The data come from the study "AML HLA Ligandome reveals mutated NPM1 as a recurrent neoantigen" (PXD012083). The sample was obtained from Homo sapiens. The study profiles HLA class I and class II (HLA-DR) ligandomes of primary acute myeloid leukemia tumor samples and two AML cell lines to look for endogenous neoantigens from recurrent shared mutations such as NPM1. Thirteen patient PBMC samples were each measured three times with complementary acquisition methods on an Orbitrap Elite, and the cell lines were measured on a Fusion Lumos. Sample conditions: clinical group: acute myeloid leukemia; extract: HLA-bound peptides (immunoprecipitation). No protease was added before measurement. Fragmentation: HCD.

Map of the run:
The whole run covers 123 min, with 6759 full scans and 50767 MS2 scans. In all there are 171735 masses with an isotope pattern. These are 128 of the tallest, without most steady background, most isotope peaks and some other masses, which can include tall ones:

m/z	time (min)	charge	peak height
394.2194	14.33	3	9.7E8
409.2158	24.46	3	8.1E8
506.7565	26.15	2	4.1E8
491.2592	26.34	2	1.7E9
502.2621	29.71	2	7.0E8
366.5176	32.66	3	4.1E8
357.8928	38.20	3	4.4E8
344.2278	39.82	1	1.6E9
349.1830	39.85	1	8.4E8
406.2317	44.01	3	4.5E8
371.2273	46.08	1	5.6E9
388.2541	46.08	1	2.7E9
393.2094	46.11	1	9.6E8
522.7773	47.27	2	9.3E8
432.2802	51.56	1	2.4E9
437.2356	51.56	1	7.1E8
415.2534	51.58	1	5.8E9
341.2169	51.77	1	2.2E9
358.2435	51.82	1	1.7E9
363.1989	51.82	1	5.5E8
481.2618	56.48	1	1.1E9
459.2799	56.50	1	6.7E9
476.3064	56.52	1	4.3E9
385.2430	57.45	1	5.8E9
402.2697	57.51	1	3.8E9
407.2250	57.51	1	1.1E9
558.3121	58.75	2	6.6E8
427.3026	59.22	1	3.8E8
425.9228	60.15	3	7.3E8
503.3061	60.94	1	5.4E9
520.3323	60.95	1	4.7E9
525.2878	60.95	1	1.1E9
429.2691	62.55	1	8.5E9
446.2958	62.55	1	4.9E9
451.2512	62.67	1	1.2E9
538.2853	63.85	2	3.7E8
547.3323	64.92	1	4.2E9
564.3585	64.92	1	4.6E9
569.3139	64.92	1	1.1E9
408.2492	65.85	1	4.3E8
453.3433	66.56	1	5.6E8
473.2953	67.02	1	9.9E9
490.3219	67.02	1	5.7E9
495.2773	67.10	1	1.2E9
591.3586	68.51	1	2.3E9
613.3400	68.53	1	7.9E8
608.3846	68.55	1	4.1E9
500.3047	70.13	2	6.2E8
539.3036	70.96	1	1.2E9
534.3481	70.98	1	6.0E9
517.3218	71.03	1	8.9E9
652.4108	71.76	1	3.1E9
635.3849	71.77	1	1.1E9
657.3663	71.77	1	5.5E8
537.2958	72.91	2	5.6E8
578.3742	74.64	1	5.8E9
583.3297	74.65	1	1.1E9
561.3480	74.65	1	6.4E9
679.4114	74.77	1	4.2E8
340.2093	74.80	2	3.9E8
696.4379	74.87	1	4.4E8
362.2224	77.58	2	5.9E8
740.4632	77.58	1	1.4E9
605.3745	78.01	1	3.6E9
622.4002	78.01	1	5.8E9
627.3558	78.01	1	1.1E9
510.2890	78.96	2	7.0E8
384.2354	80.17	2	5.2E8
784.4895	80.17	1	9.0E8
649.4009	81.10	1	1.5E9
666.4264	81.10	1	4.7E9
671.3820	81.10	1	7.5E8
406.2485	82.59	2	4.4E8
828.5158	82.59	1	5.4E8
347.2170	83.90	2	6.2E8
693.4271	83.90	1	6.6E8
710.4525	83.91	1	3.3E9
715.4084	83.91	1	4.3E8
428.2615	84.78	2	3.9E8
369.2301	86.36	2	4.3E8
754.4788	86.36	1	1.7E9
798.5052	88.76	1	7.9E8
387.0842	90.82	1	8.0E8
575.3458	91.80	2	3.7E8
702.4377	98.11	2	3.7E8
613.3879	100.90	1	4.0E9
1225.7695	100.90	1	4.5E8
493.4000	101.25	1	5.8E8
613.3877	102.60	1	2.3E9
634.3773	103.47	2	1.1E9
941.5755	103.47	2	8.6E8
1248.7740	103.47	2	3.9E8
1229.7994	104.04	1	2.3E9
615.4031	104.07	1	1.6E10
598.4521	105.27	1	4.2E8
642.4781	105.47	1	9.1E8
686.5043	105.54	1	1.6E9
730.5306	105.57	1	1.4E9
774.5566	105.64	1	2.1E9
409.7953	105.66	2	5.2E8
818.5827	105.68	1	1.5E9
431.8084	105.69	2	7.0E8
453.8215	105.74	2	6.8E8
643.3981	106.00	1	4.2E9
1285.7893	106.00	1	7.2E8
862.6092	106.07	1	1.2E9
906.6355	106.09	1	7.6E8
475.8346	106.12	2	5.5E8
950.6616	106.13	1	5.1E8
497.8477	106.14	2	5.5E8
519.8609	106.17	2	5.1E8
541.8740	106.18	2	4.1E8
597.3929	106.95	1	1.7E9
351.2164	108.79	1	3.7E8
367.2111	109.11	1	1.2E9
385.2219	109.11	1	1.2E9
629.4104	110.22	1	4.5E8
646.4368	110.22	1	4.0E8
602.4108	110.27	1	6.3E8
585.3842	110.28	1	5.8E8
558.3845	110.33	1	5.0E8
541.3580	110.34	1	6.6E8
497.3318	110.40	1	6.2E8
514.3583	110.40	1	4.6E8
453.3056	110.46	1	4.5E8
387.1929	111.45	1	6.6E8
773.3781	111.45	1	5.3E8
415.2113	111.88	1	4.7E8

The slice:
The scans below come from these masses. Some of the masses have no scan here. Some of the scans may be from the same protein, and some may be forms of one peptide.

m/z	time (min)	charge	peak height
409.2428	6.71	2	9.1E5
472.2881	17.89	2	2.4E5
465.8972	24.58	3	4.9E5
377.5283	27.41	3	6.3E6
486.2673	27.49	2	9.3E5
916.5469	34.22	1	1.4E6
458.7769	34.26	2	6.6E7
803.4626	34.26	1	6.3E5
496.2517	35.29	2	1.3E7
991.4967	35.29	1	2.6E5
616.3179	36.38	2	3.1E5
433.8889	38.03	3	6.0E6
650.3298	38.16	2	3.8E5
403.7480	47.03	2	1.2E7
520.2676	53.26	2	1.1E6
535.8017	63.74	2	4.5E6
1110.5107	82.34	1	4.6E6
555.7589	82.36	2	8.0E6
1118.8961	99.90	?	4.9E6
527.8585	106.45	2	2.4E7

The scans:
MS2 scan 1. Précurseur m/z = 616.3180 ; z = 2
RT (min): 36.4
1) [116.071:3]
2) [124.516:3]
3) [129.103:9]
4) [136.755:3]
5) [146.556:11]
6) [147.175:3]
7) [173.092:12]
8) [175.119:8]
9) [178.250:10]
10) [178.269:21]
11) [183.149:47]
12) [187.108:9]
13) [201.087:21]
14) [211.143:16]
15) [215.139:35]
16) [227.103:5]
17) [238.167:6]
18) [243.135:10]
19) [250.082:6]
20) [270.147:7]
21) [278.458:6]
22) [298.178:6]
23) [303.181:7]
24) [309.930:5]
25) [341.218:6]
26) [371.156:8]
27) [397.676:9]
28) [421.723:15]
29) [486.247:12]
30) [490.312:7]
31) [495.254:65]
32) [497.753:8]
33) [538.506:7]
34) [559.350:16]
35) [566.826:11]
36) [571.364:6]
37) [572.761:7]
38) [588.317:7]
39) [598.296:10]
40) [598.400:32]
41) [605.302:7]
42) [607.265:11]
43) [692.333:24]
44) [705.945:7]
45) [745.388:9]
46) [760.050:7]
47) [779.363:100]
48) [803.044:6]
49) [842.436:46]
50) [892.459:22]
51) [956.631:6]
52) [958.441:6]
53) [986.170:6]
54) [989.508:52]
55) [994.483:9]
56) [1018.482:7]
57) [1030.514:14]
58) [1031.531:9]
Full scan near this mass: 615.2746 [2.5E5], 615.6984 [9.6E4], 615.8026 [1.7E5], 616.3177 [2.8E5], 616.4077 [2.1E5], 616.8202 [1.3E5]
Assignment: EIPISSSQTNR, confident
Matched peaks:
175.119 → y1
183.149 → IP-CO internal
211.143 → IP internal
215.139 → a2
243.135 → b2
298.178 → PIS internal
486.247 → y9-H2O++
495.254 → y9++
605.302 → y5
692.333 → y6
779.363 → y7
842.436 → b8
892.459 → y8
989.508 → y9

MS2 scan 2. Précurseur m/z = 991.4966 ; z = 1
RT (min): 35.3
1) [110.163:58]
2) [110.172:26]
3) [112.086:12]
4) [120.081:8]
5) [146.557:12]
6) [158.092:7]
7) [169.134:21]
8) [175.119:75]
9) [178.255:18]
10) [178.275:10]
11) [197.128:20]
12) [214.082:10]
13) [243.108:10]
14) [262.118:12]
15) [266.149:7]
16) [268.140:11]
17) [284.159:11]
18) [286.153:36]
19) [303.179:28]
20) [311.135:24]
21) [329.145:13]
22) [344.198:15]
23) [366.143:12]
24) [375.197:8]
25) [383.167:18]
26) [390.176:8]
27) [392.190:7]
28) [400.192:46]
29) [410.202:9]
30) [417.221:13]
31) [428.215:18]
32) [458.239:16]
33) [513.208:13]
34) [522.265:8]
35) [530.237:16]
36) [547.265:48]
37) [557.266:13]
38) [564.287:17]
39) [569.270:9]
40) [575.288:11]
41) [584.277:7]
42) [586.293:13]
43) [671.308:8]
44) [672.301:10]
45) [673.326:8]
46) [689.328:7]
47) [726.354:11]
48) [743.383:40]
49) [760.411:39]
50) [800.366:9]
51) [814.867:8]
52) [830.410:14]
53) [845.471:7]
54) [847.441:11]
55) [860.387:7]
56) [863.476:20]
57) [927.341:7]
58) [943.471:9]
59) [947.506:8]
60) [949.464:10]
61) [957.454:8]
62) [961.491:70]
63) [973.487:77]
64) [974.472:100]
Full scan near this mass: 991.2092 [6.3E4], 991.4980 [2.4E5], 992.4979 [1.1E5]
Assignment: GSSPVFNQR, confident
Matched peaks:
112.086 → immonium R-NH3
120.081 → immonium F
169.134 → PV-CO internal
175.119 → y1
197.128 → PV internal
243.108 → NQ internal
262.118 → FN internal
266.149 → SPV-H2O internal
284.159 → SPV internal
303.179 → y2
311.135 → b4-H2O
329.145 → b4
344.198 → PVF internal
390.176 → FNQ internal
410.202 → b5-H2O
417.221 → y3
428.215 → b5
458.239 → PVFN internal
547.265 → y4-NH3
557.266 → b6-H2O
564.287 → y4
575.288 → b6
671.308 → b7-H2O
672.301 → b7-NH3
689.328 → b7
743.383 → y6-NH3
760.411 → y6
800.366 → b8-NH3
830.410 → y7-NH3
847.441 → y7
973.487 → precursor-H2O
974.472 → precursor-NH3

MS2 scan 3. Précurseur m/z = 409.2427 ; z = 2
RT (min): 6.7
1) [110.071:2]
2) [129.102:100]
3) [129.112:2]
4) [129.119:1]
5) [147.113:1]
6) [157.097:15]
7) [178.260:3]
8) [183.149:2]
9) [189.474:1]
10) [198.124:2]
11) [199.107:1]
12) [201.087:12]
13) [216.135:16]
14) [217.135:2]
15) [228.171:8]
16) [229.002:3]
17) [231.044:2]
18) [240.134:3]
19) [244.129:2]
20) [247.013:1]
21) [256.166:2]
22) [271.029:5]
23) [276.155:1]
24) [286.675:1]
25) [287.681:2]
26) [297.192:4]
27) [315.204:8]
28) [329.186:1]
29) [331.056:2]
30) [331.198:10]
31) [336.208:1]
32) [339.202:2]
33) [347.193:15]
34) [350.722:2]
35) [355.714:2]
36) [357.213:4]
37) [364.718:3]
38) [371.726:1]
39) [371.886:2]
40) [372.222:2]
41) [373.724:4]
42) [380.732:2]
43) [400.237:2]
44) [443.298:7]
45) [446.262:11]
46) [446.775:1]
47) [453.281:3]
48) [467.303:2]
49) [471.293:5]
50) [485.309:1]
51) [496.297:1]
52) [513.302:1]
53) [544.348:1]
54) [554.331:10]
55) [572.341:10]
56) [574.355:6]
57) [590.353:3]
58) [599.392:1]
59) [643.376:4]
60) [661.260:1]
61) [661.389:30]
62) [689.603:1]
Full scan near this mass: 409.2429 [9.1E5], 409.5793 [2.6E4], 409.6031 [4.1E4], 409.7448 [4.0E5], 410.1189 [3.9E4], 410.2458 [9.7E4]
Assignment: GVSKVKEA, confident
Matched peaks:
129.102 → a2
157.097 → b2
201.087 → y2-H2O
216.135 → a3
228.171 → KV internal
244.129 → b3
287.681 → y5++
297.192 → VSK-H2O internal
315.204 → VSK internal
329.186 → y3-H2O
331.198 → y6++
339.202 → VKE-H2O internal
347.193 → y3
355.714 → b7-H2O++
357.213 → VKE internal
364.718 → b7++
371.726 → y7-H2O++
372.222 → b4
380.732 → y7++
400.237 → precursor-H2O++
443.298 → a5
446.262 → y4
453.281 → b5-H2O
471.293 → b5
485.309 → KVKE internal
574.355 → y5
599.392 → b6
643.376 → y6-H2O
661.389 → y6

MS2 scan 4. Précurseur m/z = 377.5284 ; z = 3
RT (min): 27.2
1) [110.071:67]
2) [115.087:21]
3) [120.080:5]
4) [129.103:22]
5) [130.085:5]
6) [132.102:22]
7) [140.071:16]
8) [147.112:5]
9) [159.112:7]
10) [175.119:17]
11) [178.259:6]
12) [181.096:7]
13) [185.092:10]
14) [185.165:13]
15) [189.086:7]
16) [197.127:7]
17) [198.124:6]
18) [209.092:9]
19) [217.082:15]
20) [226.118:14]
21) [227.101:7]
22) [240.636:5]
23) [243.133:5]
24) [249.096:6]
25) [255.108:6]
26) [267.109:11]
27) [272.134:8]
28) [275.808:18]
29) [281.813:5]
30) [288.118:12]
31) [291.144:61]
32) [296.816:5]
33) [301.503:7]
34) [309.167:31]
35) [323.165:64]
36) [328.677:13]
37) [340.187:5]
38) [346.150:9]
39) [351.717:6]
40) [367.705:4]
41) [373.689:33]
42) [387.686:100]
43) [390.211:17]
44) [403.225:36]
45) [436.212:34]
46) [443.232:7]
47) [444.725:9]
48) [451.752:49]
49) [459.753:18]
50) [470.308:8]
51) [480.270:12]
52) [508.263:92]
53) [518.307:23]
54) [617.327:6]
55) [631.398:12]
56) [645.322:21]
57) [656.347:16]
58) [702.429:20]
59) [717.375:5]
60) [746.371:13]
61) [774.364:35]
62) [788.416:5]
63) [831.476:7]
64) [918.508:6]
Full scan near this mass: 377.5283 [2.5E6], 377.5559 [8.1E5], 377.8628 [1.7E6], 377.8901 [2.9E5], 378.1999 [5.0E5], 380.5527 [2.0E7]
Assignment: DRVHHEPQL, confident
Matched peaks:
110.071 → immonium H
132.102 → y1
243.133 → y2-NH3
255.108 → b2-NH3
272.134 → b2
323.165 → b5++
340.187 → y3-NH3
387.686 → b6++
436.212 → b7++
480.270 → a4
508.263 → b4
617.327 → a5
645.322 → b5
746.371 → a6
774.364 → b6

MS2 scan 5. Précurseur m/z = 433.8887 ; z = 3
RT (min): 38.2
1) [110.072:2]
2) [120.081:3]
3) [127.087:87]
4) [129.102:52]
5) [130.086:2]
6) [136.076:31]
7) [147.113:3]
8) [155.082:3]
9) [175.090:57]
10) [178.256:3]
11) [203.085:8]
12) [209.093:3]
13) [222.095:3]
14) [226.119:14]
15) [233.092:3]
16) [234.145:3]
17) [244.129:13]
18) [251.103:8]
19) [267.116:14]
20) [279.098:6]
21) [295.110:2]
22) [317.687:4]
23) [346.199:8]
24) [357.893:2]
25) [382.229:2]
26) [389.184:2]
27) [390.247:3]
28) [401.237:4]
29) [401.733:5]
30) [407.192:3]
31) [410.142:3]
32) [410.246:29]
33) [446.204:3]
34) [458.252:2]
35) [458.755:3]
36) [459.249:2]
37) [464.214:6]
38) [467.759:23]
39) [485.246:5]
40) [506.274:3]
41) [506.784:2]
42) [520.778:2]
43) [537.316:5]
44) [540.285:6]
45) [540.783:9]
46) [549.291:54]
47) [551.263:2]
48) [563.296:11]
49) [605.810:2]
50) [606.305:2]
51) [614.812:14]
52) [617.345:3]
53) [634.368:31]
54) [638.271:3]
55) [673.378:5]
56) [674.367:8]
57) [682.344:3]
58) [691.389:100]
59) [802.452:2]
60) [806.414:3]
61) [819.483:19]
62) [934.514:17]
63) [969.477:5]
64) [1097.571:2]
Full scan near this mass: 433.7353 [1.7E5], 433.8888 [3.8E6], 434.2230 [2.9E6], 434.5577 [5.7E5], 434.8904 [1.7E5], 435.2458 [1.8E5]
Assignment: AMYDKGPFRSK, confident
Matched peaks:
120.081 → immonium F
127.087 → GP-CO internal
129.102 → y1-H2O
130.086 → y1-NH3
136.076 → immonium Y
147.113 → y1
155.082 → GP internal
175.090 → a2
203.085 → b2
234.145 → y2
244.129 → DK internal
251.103 → YD-CO internal
267.116 → MY-CO internal
279.098 → YD internal
295.110 → MY internal
317.687 → y5++
346.199 → y6++
390.247 → y3
401.237 → y7-H2O++
401.733 → y7-NH3++
407.192 → YDK internal
410.246 → y7++
458.252 → GPFR internal
458.755 → y8-H2O++
459.249 → y8-NH3++
464.214 → YDKG internal
467.759 → y8++
537.316 → y4
540.285 → y9-H2O++
540.783 → y9-NH3++
549.291 → y9++
605.810 → y10-H2O++
614.812 → y10++
617.345 → y5-NH3
634.368 → y5
673.378 → y6-H2O
674.367 → y6-NH3
691.389 → y6
802.452 → y7-NH3
819.483 → y7
934.514 → y8
1097.571 → y9

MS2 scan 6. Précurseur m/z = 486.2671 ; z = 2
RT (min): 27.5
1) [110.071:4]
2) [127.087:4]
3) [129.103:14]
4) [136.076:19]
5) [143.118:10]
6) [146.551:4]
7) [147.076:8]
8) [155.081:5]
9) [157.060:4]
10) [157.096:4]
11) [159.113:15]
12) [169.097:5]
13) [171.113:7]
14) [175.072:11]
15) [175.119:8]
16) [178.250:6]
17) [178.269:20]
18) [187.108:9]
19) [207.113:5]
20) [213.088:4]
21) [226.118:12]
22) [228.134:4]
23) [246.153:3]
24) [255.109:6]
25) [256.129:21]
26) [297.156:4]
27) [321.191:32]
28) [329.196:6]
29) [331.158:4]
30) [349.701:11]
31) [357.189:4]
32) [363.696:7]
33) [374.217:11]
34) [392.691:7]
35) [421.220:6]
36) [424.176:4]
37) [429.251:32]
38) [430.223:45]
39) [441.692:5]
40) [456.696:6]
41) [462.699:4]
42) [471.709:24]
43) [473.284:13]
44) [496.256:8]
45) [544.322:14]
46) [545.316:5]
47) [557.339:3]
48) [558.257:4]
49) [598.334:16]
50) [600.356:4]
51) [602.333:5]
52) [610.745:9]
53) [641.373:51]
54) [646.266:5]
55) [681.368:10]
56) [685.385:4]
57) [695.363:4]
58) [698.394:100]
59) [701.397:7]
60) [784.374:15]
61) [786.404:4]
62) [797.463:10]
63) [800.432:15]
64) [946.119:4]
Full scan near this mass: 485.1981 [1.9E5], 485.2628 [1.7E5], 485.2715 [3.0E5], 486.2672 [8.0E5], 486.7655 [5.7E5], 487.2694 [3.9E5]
Assignment: SSVGPAVQAR, confident
Matched peaks:
127.087 → GP-CO internal
129.103 → VG-CO internal
143.118 → AV-CO internal
147.076 → a2
155.081 → GP internal
157.060 → b2-H2O
157.096 → VG internal
159.113 → SV-CO internal
169.097 → PA internal
171.113 → AV internal
175.072 → b2
175.119 → y1
187.108 → SV internal
226.118 → GPA internal
228.134 → VQ internal
256.129 → b3-H2O
321.191 → y6++
331.158 → b4
349.701 → y7++
357.189 → y3-NH3
374.217 → y3
473.284 → y4
544.322 → y5
641.373 → y6
681.368 → y7-NH3
698.394 → y7
797.463 → y8

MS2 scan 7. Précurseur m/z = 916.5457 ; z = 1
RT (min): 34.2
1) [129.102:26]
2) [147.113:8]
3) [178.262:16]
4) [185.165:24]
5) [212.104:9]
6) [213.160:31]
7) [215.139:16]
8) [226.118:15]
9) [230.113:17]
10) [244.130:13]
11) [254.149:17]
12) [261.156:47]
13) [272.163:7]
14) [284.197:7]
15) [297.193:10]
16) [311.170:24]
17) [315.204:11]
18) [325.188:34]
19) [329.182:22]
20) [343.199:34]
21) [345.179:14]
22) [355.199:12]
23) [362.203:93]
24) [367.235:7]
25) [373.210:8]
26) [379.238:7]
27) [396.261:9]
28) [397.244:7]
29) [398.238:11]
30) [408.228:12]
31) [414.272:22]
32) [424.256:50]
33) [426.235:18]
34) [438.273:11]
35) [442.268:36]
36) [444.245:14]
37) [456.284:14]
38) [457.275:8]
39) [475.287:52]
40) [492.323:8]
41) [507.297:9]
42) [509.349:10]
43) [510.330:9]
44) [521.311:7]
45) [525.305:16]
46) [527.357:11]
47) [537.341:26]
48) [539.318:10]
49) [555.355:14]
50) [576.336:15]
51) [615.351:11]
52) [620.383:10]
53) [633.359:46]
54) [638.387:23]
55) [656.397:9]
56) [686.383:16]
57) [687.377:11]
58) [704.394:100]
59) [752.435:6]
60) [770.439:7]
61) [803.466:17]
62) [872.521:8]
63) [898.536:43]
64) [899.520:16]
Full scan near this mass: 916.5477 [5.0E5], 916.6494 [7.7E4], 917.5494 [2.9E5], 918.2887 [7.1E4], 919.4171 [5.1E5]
Assignment: IVAGTLTNK, confident
Matched peaks:
129.102 → y1-H2O
147.113 → y1
185.165 → a2
212.104 → AGT-H2O internal
213.160 → b2
215.139 → TL internal
230.113 → AGT internal
254.149 → GTL-H2O internal
261.156 → y2
272.163 → GTL internal
284.197 → b3
311.170 → LTN-H2O internal
329.182 → LTN internal
343.199 → AGTL internal
362.203 → y3
373.210 → GTLT internal
414.272 → a5
424.256 → b5-H2O
442.268 → b5
457.275 → y4-H2O
475.287 → y4
527.357 → a6
537.341 → b6-H2O
555.355 → b6
576.336 → y5
615.351 → y6-H2O
633.359 → y6
638.387 → b7-H2O
656.397 → b7
686.383 → y7-H2O
704.394 → y7
752.435 → b8-H2O
770.439 → b8
803.466 → y8
898.536 → precursor-H2O
899.520 → precursor-NH3

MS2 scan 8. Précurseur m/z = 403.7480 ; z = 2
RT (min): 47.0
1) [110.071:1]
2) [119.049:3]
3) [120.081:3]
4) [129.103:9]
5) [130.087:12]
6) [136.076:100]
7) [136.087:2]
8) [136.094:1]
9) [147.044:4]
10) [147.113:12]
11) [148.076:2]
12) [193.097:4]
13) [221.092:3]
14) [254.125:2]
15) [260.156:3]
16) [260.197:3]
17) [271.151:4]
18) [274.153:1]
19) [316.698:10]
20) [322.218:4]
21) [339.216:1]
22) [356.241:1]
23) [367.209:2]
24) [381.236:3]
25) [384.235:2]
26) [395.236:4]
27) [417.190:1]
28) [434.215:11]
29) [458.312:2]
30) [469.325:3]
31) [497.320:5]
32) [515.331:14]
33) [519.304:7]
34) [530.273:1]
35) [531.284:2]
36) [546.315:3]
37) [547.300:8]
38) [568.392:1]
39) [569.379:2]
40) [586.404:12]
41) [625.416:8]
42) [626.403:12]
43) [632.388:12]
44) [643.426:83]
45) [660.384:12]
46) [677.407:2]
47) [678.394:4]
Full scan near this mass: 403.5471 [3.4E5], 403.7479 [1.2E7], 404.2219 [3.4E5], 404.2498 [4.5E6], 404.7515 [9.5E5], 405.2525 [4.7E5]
Assignment: YRGGLLK, possible
Matched peaks:
129.103 → y1-H2O
130.087 → y1-NH3
136.076 → immonium Y
147.113 → y1
260.197 → y2
271.151 → RGG internal
274.153 → b5++
322.218 → y6++
384.235 → RGGL internal
395.236 → precursor-NH3++
417.190 → b4-NH3
434.215 → b4
519.304 → a5
530.273 → b5-NH3
547.300 → b5
626.403 → y6-NH3
632.388 → a6
643.426 → y6
660.384 → b6

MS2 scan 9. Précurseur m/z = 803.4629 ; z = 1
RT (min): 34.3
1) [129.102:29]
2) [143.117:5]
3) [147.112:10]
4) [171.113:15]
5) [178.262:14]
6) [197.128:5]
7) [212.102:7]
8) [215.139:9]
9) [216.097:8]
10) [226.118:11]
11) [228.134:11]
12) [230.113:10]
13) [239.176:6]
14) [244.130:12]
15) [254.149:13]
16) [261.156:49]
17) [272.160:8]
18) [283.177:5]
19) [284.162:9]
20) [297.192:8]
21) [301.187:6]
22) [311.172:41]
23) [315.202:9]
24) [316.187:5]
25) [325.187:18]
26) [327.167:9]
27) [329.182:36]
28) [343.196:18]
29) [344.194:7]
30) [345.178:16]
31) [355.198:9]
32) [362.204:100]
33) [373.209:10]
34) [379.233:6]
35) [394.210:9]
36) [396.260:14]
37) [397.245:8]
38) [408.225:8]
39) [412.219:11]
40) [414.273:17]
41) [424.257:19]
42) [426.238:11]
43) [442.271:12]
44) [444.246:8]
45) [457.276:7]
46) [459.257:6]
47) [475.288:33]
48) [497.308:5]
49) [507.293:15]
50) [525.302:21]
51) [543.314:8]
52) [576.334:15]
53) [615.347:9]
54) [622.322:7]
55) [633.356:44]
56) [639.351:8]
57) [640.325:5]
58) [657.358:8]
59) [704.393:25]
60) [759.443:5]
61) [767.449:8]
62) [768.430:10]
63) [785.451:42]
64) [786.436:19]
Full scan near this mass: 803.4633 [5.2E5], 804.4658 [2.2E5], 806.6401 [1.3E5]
Compared with scan 7, the neutral mass is about 113.08 Da lighter. The peaks in common include that scan's y1, y2, y3, y4, y5, y6 and y7. Moved by the same mass: scan 7's b3 to 171.113 (b2 here), b5 to 329.182 (b4 here), b6 to 442.271 (b5 here), b7 to 543.314 (b6 here), b8 to 657.358 (b7 here).
Assignment: VAGTLTNK, confident
Matched peaks:
129.102 → y1-H2O
143.117 → a2
147.112 → y1
171.113 → b2
197.128 → TL-H2O internal
212.102 → AGT-H2O internal
215.139 → TL internal
216.097 → TN internal
228.134 → b3
230.113 → AGT internal
254.149 → GTL-H2O internal
261.156 → y2
272.160 → GTL internal
301.187 → a4
311.172 → b4-H2O
316.187 → TLT internal
329.182 → b4
343.196 → AGTL internal
344.194 → y3-H2O
362.204 → y3
373.209 → GTLT internal
414.273 → a5
424.257 → b5-H2O
442.271 → b5
457.276 → y4-H2O
475.288 → y4
525.302 → b6-H2O
543.314 → b6
576.334 → y5
615.347 → y6-H2O
633.356 → y6
639.351 → b7-H2O
640.325 → b7-NH3
657.358 → b7
704.393 → y7
785.451 → precursor-H2O
786.436 → precursor-NH3

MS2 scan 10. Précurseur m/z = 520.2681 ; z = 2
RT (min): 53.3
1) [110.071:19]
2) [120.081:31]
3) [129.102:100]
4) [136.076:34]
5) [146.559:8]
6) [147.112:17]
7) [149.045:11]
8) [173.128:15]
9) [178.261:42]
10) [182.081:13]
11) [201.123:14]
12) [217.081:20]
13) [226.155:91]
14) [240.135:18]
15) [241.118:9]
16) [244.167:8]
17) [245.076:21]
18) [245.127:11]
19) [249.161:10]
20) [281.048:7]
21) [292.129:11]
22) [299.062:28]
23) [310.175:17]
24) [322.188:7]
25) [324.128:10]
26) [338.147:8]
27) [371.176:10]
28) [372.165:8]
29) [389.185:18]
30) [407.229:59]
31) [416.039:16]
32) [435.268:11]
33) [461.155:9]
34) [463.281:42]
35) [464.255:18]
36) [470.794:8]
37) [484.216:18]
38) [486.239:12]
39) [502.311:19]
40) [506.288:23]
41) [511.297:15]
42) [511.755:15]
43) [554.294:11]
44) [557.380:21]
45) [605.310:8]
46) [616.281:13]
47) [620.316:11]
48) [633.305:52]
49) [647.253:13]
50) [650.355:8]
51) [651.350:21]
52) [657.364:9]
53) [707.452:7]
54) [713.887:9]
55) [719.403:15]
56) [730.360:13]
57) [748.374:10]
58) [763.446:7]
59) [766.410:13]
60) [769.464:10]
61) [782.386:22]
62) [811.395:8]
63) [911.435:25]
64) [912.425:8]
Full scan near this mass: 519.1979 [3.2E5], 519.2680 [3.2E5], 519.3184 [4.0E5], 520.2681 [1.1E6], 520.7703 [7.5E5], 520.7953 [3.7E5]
Assignment: KEMPFPKY, confident
Matched peaks:
120.081 → immonium F
136.076 → immonium Y
182.081 → y1
240.135 → b2-H2O
241.118 → b2-NH3
310.175 → y2
371.176 → b3-H2O
372.165 → b3-NH3
389.185 → b3
407.229 → y3
486.239 → b4
511.755 → precursor-NH3++
554.294 → y4
605.310 → a5
616.281 → b5-NH3
633.305 → b5
651.350 → y5
730.360 → b6
782.386 → y6
911.435 → y7

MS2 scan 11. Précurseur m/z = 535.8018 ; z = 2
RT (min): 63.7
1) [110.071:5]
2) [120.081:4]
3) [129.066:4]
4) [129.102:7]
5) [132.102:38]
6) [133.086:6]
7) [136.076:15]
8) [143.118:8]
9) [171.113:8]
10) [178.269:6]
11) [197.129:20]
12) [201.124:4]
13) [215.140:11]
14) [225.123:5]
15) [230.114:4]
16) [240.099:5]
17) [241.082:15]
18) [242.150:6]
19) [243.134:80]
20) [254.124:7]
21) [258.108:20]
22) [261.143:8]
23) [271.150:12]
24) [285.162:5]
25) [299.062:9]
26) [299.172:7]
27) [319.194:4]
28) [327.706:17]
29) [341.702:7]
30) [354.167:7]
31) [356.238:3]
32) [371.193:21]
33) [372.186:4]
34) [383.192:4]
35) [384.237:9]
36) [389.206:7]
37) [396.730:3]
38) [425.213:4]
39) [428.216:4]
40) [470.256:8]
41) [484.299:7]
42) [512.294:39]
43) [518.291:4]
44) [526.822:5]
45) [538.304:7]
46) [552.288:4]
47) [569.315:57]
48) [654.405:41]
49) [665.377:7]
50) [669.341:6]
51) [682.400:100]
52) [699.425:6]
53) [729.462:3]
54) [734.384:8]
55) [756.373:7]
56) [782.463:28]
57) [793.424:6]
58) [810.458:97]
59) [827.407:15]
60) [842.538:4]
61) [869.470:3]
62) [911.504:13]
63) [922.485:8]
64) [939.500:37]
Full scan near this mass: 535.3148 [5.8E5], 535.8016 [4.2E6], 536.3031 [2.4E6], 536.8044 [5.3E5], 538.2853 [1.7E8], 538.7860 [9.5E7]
Assignment: NRLQGLQEL, confident
Matched peaks:
132.102 → y1
143.118 → GL-CO internal
171.113 → GL internal
230.114 → QE-CO internal
240.099 → QE-H2O internal
242.150 → LQ internal
243.134 → y2-H2O
254.124 → b2-NH3
258.108 → QE internal
261.143 → y2
271.150 → b2
285.162 → b5++
299.172 → LQG internal
341.702 → b6++
356.238 → a3
371.193 → y3-H2O
384.237 → b3
389.206 → y3
396.730 → b7-H2O++
428.216 → GLQE internal
470.256 → b8++
484.299 → a4
512.294 → b4
552.288 → b5-NH3
569.315 → b5
654.405 → a6
665.377 → b6-NH3
682.400 → b6
782.463 → a7
793.424 → b7-NH3
810.458 → b7
911.504 → a8
922.485 → b8-NH3
939.500 → b8

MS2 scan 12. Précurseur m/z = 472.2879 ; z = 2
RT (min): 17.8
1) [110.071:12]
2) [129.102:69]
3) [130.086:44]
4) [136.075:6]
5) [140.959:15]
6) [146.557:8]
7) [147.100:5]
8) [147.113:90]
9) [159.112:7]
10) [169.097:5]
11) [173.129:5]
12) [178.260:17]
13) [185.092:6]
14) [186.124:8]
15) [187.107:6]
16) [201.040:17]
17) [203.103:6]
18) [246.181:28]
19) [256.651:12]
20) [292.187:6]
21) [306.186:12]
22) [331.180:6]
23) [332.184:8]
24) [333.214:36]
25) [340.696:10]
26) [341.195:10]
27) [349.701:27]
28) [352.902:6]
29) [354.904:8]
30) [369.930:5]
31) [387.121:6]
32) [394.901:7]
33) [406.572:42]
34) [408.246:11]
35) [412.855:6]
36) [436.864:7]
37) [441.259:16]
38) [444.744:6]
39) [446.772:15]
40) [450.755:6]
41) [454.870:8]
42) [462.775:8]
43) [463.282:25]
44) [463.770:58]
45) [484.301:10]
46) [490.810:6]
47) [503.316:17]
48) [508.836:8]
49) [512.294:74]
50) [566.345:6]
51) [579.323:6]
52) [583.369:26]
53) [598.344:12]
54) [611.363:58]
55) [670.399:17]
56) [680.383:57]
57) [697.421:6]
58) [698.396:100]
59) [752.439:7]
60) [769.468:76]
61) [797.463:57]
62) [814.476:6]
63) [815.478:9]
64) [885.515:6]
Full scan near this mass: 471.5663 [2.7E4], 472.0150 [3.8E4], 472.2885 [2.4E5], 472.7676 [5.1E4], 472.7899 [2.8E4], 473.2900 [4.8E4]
Assignment: RVANAVSVK, confident
Matched peaks:
129.102 → y1-H2O
130.086 → y1-NH3
147.113 → y1
159.112 → VS-CO internal
169.097 → VS-H2O internal
187.107 → VS internal
246.181 → y2
256.651 → b5++
306.186 → b6++
333.214 → y3
340.696 → b7-H2O++
349.701 → b7++
441.259 → b4
463.282 → precursor-H2O++
463.770 → precursor-NH3++
484.301 → a5
503.316 → y5
512.294 → b5
583.369 → a6
611.363 → b6
670.399 → a7
680.383 → b7-H2O
698.396 → b7
769.468 → a8
797.463 → b8

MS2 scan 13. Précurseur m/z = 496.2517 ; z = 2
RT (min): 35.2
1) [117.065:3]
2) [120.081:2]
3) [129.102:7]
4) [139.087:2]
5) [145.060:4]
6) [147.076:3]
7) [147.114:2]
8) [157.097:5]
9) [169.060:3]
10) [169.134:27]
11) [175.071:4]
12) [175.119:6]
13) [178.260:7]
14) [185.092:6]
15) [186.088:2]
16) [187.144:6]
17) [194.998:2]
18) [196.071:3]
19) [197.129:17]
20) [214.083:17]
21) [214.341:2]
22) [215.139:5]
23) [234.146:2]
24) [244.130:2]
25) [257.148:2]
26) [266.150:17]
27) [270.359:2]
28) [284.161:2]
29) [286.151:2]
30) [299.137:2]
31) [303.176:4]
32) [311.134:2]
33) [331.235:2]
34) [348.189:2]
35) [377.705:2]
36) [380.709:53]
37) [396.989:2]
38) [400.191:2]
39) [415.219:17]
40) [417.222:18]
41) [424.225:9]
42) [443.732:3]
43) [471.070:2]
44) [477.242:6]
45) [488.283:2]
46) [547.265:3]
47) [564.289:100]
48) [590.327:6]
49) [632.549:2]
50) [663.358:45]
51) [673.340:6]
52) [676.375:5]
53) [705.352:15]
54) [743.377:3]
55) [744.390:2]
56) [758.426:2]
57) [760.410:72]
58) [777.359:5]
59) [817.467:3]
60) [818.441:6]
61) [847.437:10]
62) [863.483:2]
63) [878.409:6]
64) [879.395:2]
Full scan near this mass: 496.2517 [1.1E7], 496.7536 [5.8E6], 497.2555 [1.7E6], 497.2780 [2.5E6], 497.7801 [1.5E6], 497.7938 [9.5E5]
Same neutral mass as scan 2, in a different charge state and at about the same time. The peaks in common include scan 2's y1, y2, y3, y4, y6 and y7.
Assignment: GSSPVFNQR, confident
Matched peaks:
117.065 → a2
120.081 → immonium F
145.060 → b2
157.097 → SP-CO internal
169.134 → PV-CO internal
175.119 → y1
185.092 → SP internal
197.129 → PV internal
214.083 → b3-H2O
266.150 → SPV-H2O internal
284.161 → SPV internal
286.151 → y2-NH3
303.176 → y2
311.134 → b4-H2O
380.709 → y6++
400.191 → y3-NH3
415.219 → y7-H2O++
417.222 → y3
424.225 → y7++
547.265 → y4-NH3
564.289 → y4
663.358 → y5
743.377 → y6-NH3
760.410 → y6
847.437 → y7
Probably co-isolated: SSIDISQSR (2+, m/z 496.75): b2 175.071, y4 477.242, y5 590.327, y6 705.352, y7 818.441

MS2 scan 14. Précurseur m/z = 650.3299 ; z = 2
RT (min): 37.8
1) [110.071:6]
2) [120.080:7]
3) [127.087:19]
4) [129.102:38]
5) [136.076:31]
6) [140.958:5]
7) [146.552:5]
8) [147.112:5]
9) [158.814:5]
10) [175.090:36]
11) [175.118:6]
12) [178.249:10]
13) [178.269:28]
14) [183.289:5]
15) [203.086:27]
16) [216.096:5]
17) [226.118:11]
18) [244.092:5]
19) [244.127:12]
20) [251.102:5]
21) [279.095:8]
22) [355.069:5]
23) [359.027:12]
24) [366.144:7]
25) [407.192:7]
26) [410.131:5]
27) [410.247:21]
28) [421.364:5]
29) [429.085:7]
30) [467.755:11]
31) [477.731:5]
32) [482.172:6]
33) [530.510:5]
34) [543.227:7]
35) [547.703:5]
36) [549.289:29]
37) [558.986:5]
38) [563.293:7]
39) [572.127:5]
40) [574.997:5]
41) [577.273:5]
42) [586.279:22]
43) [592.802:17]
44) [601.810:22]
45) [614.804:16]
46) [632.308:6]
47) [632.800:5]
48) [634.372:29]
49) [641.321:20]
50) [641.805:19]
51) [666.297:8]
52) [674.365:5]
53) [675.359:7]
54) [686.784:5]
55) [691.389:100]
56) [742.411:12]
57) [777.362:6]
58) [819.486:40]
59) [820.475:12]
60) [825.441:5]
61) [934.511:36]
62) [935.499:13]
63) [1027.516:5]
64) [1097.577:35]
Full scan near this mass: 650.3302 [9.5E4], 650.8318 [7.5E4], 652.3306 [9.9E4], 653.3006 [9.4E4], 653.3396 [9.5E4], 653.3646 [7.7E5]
The same neutral mass as scan 5, in a different charge state and at about the same time. The peaks in common include scan 5's y6, y7, y7++, y8, y8++, y9, y9++ and y10++.
Assignment: AMYDKGPFRSK, confident
Matched peaks:
120.080 → immonium F
129.102 → y1-H2O
136.076 → immonium Y
147.112 → y1
175.090 → a2
203.086 → b2
244.127 → DK internal
251.102 → YD-CO internal
279.095 → YD internal
366.144 → b3
407.192 → YDK internal
410.247 → y7++
467.755 → y8++
549.289 → y9++
577.273 → b10++
614.804 → y10++
634.372 → y5
641.321 → precursor-H2O++
641.805 → precursor-NH3++
666.297 → b6
674.365 → y6-NH3
691.389 → y6
819.486 → y7
934.511 → y8
1097.577 → y9

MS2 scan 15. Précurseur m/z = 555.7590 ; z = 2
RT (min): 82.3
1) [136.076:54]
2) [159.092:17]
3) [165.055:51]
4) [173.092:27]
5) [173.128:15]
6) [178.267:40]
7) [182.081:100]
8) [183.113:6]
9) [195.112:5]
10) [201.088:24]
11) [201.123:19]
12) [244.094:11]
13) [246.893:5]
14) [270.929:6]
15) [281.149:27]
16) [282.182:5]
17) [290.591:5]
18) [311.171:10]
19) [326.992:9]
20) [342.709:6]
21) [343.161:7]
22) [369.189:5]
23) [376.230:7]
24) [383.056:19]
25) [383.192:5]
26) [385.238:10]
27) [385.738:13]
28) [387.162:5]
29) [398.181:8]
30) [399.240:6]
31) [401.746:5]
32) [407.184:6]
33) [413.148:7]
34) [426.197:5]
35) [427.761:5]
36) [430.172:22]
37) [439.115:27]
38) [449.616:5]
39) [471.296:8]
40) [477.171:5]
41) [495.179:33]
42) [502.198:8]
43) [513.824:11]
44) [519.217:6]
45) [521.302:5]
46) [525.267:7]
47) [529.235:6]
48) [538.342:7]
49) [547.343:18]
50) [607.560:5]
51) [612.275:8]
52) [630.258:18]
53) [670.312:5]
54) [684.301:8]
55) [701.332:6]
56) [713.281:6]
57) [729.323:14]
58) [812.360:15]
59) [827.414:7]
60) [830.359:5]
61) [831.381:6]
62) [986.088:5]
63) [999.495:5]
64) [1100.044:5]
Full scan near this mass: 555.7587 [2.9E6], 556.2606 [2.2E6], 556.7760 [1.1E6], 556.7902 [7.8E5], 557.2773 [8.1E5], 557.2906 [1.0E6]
Assignment: AEWDQVTVY, confident
Matched peaks:
136.076 → immonium Y
159.092 → immonium W
173.092 → a2
182.081 → y1
201.088 → b2
281.149 → y2
343.161 → DQV internal
387.162 → b3
430.172 → WDQ internal
502.198 → b4
630.258 → b5
701.332 → a6
729.323 → b6
812.360 → b7-H2O
830.359 → b7

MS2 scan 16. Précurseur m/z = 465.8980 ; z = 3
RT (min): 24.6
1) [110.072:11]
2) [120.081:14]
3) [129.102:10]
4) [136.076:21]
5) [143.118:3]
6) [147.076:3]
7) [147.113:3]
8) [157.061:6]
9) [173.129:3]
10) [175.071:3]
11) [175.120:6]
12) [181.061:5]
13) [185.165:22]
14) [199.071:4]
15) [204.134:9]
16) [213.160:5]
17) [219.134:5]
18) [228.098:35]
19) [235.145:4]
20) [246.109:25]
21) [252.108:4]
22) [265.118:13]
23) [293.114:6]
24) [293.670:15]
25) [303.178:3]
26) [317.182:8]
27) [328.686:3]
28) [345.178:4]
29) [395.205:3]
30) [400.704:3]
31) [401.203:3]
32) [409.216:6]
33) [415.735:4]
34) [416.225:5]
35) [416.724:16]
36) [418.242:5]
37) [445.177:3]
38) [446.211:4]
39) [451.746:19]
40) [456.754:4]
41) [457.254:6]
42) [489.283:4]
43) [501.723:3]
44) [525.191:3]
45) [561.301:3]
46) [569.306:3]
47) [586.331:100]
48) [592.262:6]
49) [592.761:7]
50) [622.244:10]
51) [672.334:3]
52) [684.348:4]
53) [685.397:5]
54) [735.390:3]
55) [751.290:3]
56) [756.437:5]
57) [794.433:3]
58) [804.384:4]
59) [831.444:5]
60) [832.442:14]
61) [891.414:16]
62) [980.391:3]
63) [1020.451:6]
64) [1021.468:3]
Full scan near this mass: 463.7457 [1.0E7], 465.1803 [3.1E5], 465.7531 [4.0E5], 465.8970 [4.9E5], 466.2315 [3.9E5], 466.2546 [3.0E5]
Assignment: LVYESDQNKDGK, confident
Matched peaks:
129.102 → y1-H2O
136.076 → immonium Y
147.113 → y1
185.165 → a2
204.134 → y2
213.160 → b2
345.178 → y6++
446.211 → y8++
501.723 → y9-H2O++
561.301 → y5
592.262 → y10++
592.761 → y10++ M+1
672.334 → y6-NH3
804.384 → y7
891.414 → y8
1020.451 → y9

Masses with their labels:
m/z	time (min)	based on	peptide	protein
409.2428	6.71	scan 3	GVSKVKEA	CSN2 of Bos taurus, a contaminant
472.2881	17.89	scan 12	RVANAVSVK	CASP9
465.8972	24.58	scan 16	LVYESDQNKDGK	CALU
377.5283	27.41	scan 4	DRVHHEPQL	CALU
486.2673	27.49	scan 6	SSVGPAVQAR	NDUFS7
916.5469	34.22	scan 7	IVAGTLTNK	NDUFS7
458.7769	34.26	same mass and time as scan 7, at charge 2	IVAGTLTNK	NDUFS7
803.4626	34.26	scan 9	VAGTLTNK	NDUFS7
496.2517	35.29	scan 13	GSSPVFNQR	SUPT7L
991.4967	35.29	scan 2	GSSPVFNQR	SUPT7L
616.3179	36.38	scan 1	EIPISSSQTNR	SUPT7L
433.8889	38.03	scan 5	AMYDKGPFRSK	NQO1
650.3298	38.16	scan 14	AMYDKGPFRSK	NQO1
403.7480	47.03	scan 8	YRGGLLK (uncertain)	-
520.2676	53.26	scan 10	KEMPFPKY	CSN2 of Bos taurus, a contaminant
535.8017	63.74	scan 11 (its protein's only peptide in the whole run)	NRLQGLQEL	FBXL19 (rests on one peptide)
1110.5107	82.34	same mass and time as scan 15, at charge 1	AEWDQVTVY	LAS1L
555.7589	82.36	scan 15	AEWDQVTVY	LAS1L
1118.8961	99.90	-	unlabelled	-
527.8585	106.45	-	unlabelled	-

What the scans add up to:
- Scans 1, 2 and 13: 2 peptides of STAGA complex 65 subunit gamma (SUPT7L, O94864). These scans cover residues 9-19 and 398-406 of its 414 residues.
- Scans 3 and 10: 2 peptides of Beta-casein (CSN2, P02666, Bos taurus), a common contaminant. These scans cover residues 109-116 and 122-129 of its 224 residues.
- Scans 4 and 16: 2 peptides of Calumenin (CALU, O43852). These scans cover residues 26-34 and 273-284 of its 315 residues.
- Scans 6, 7 and 9: 3 peptides of NADH dehydrogenase [ubiquinone] iron-sulfur protein 7, mitochondrial (NDUFS7, O75251). These scans cover residues 19-28 and 121-129 of its 213 residues.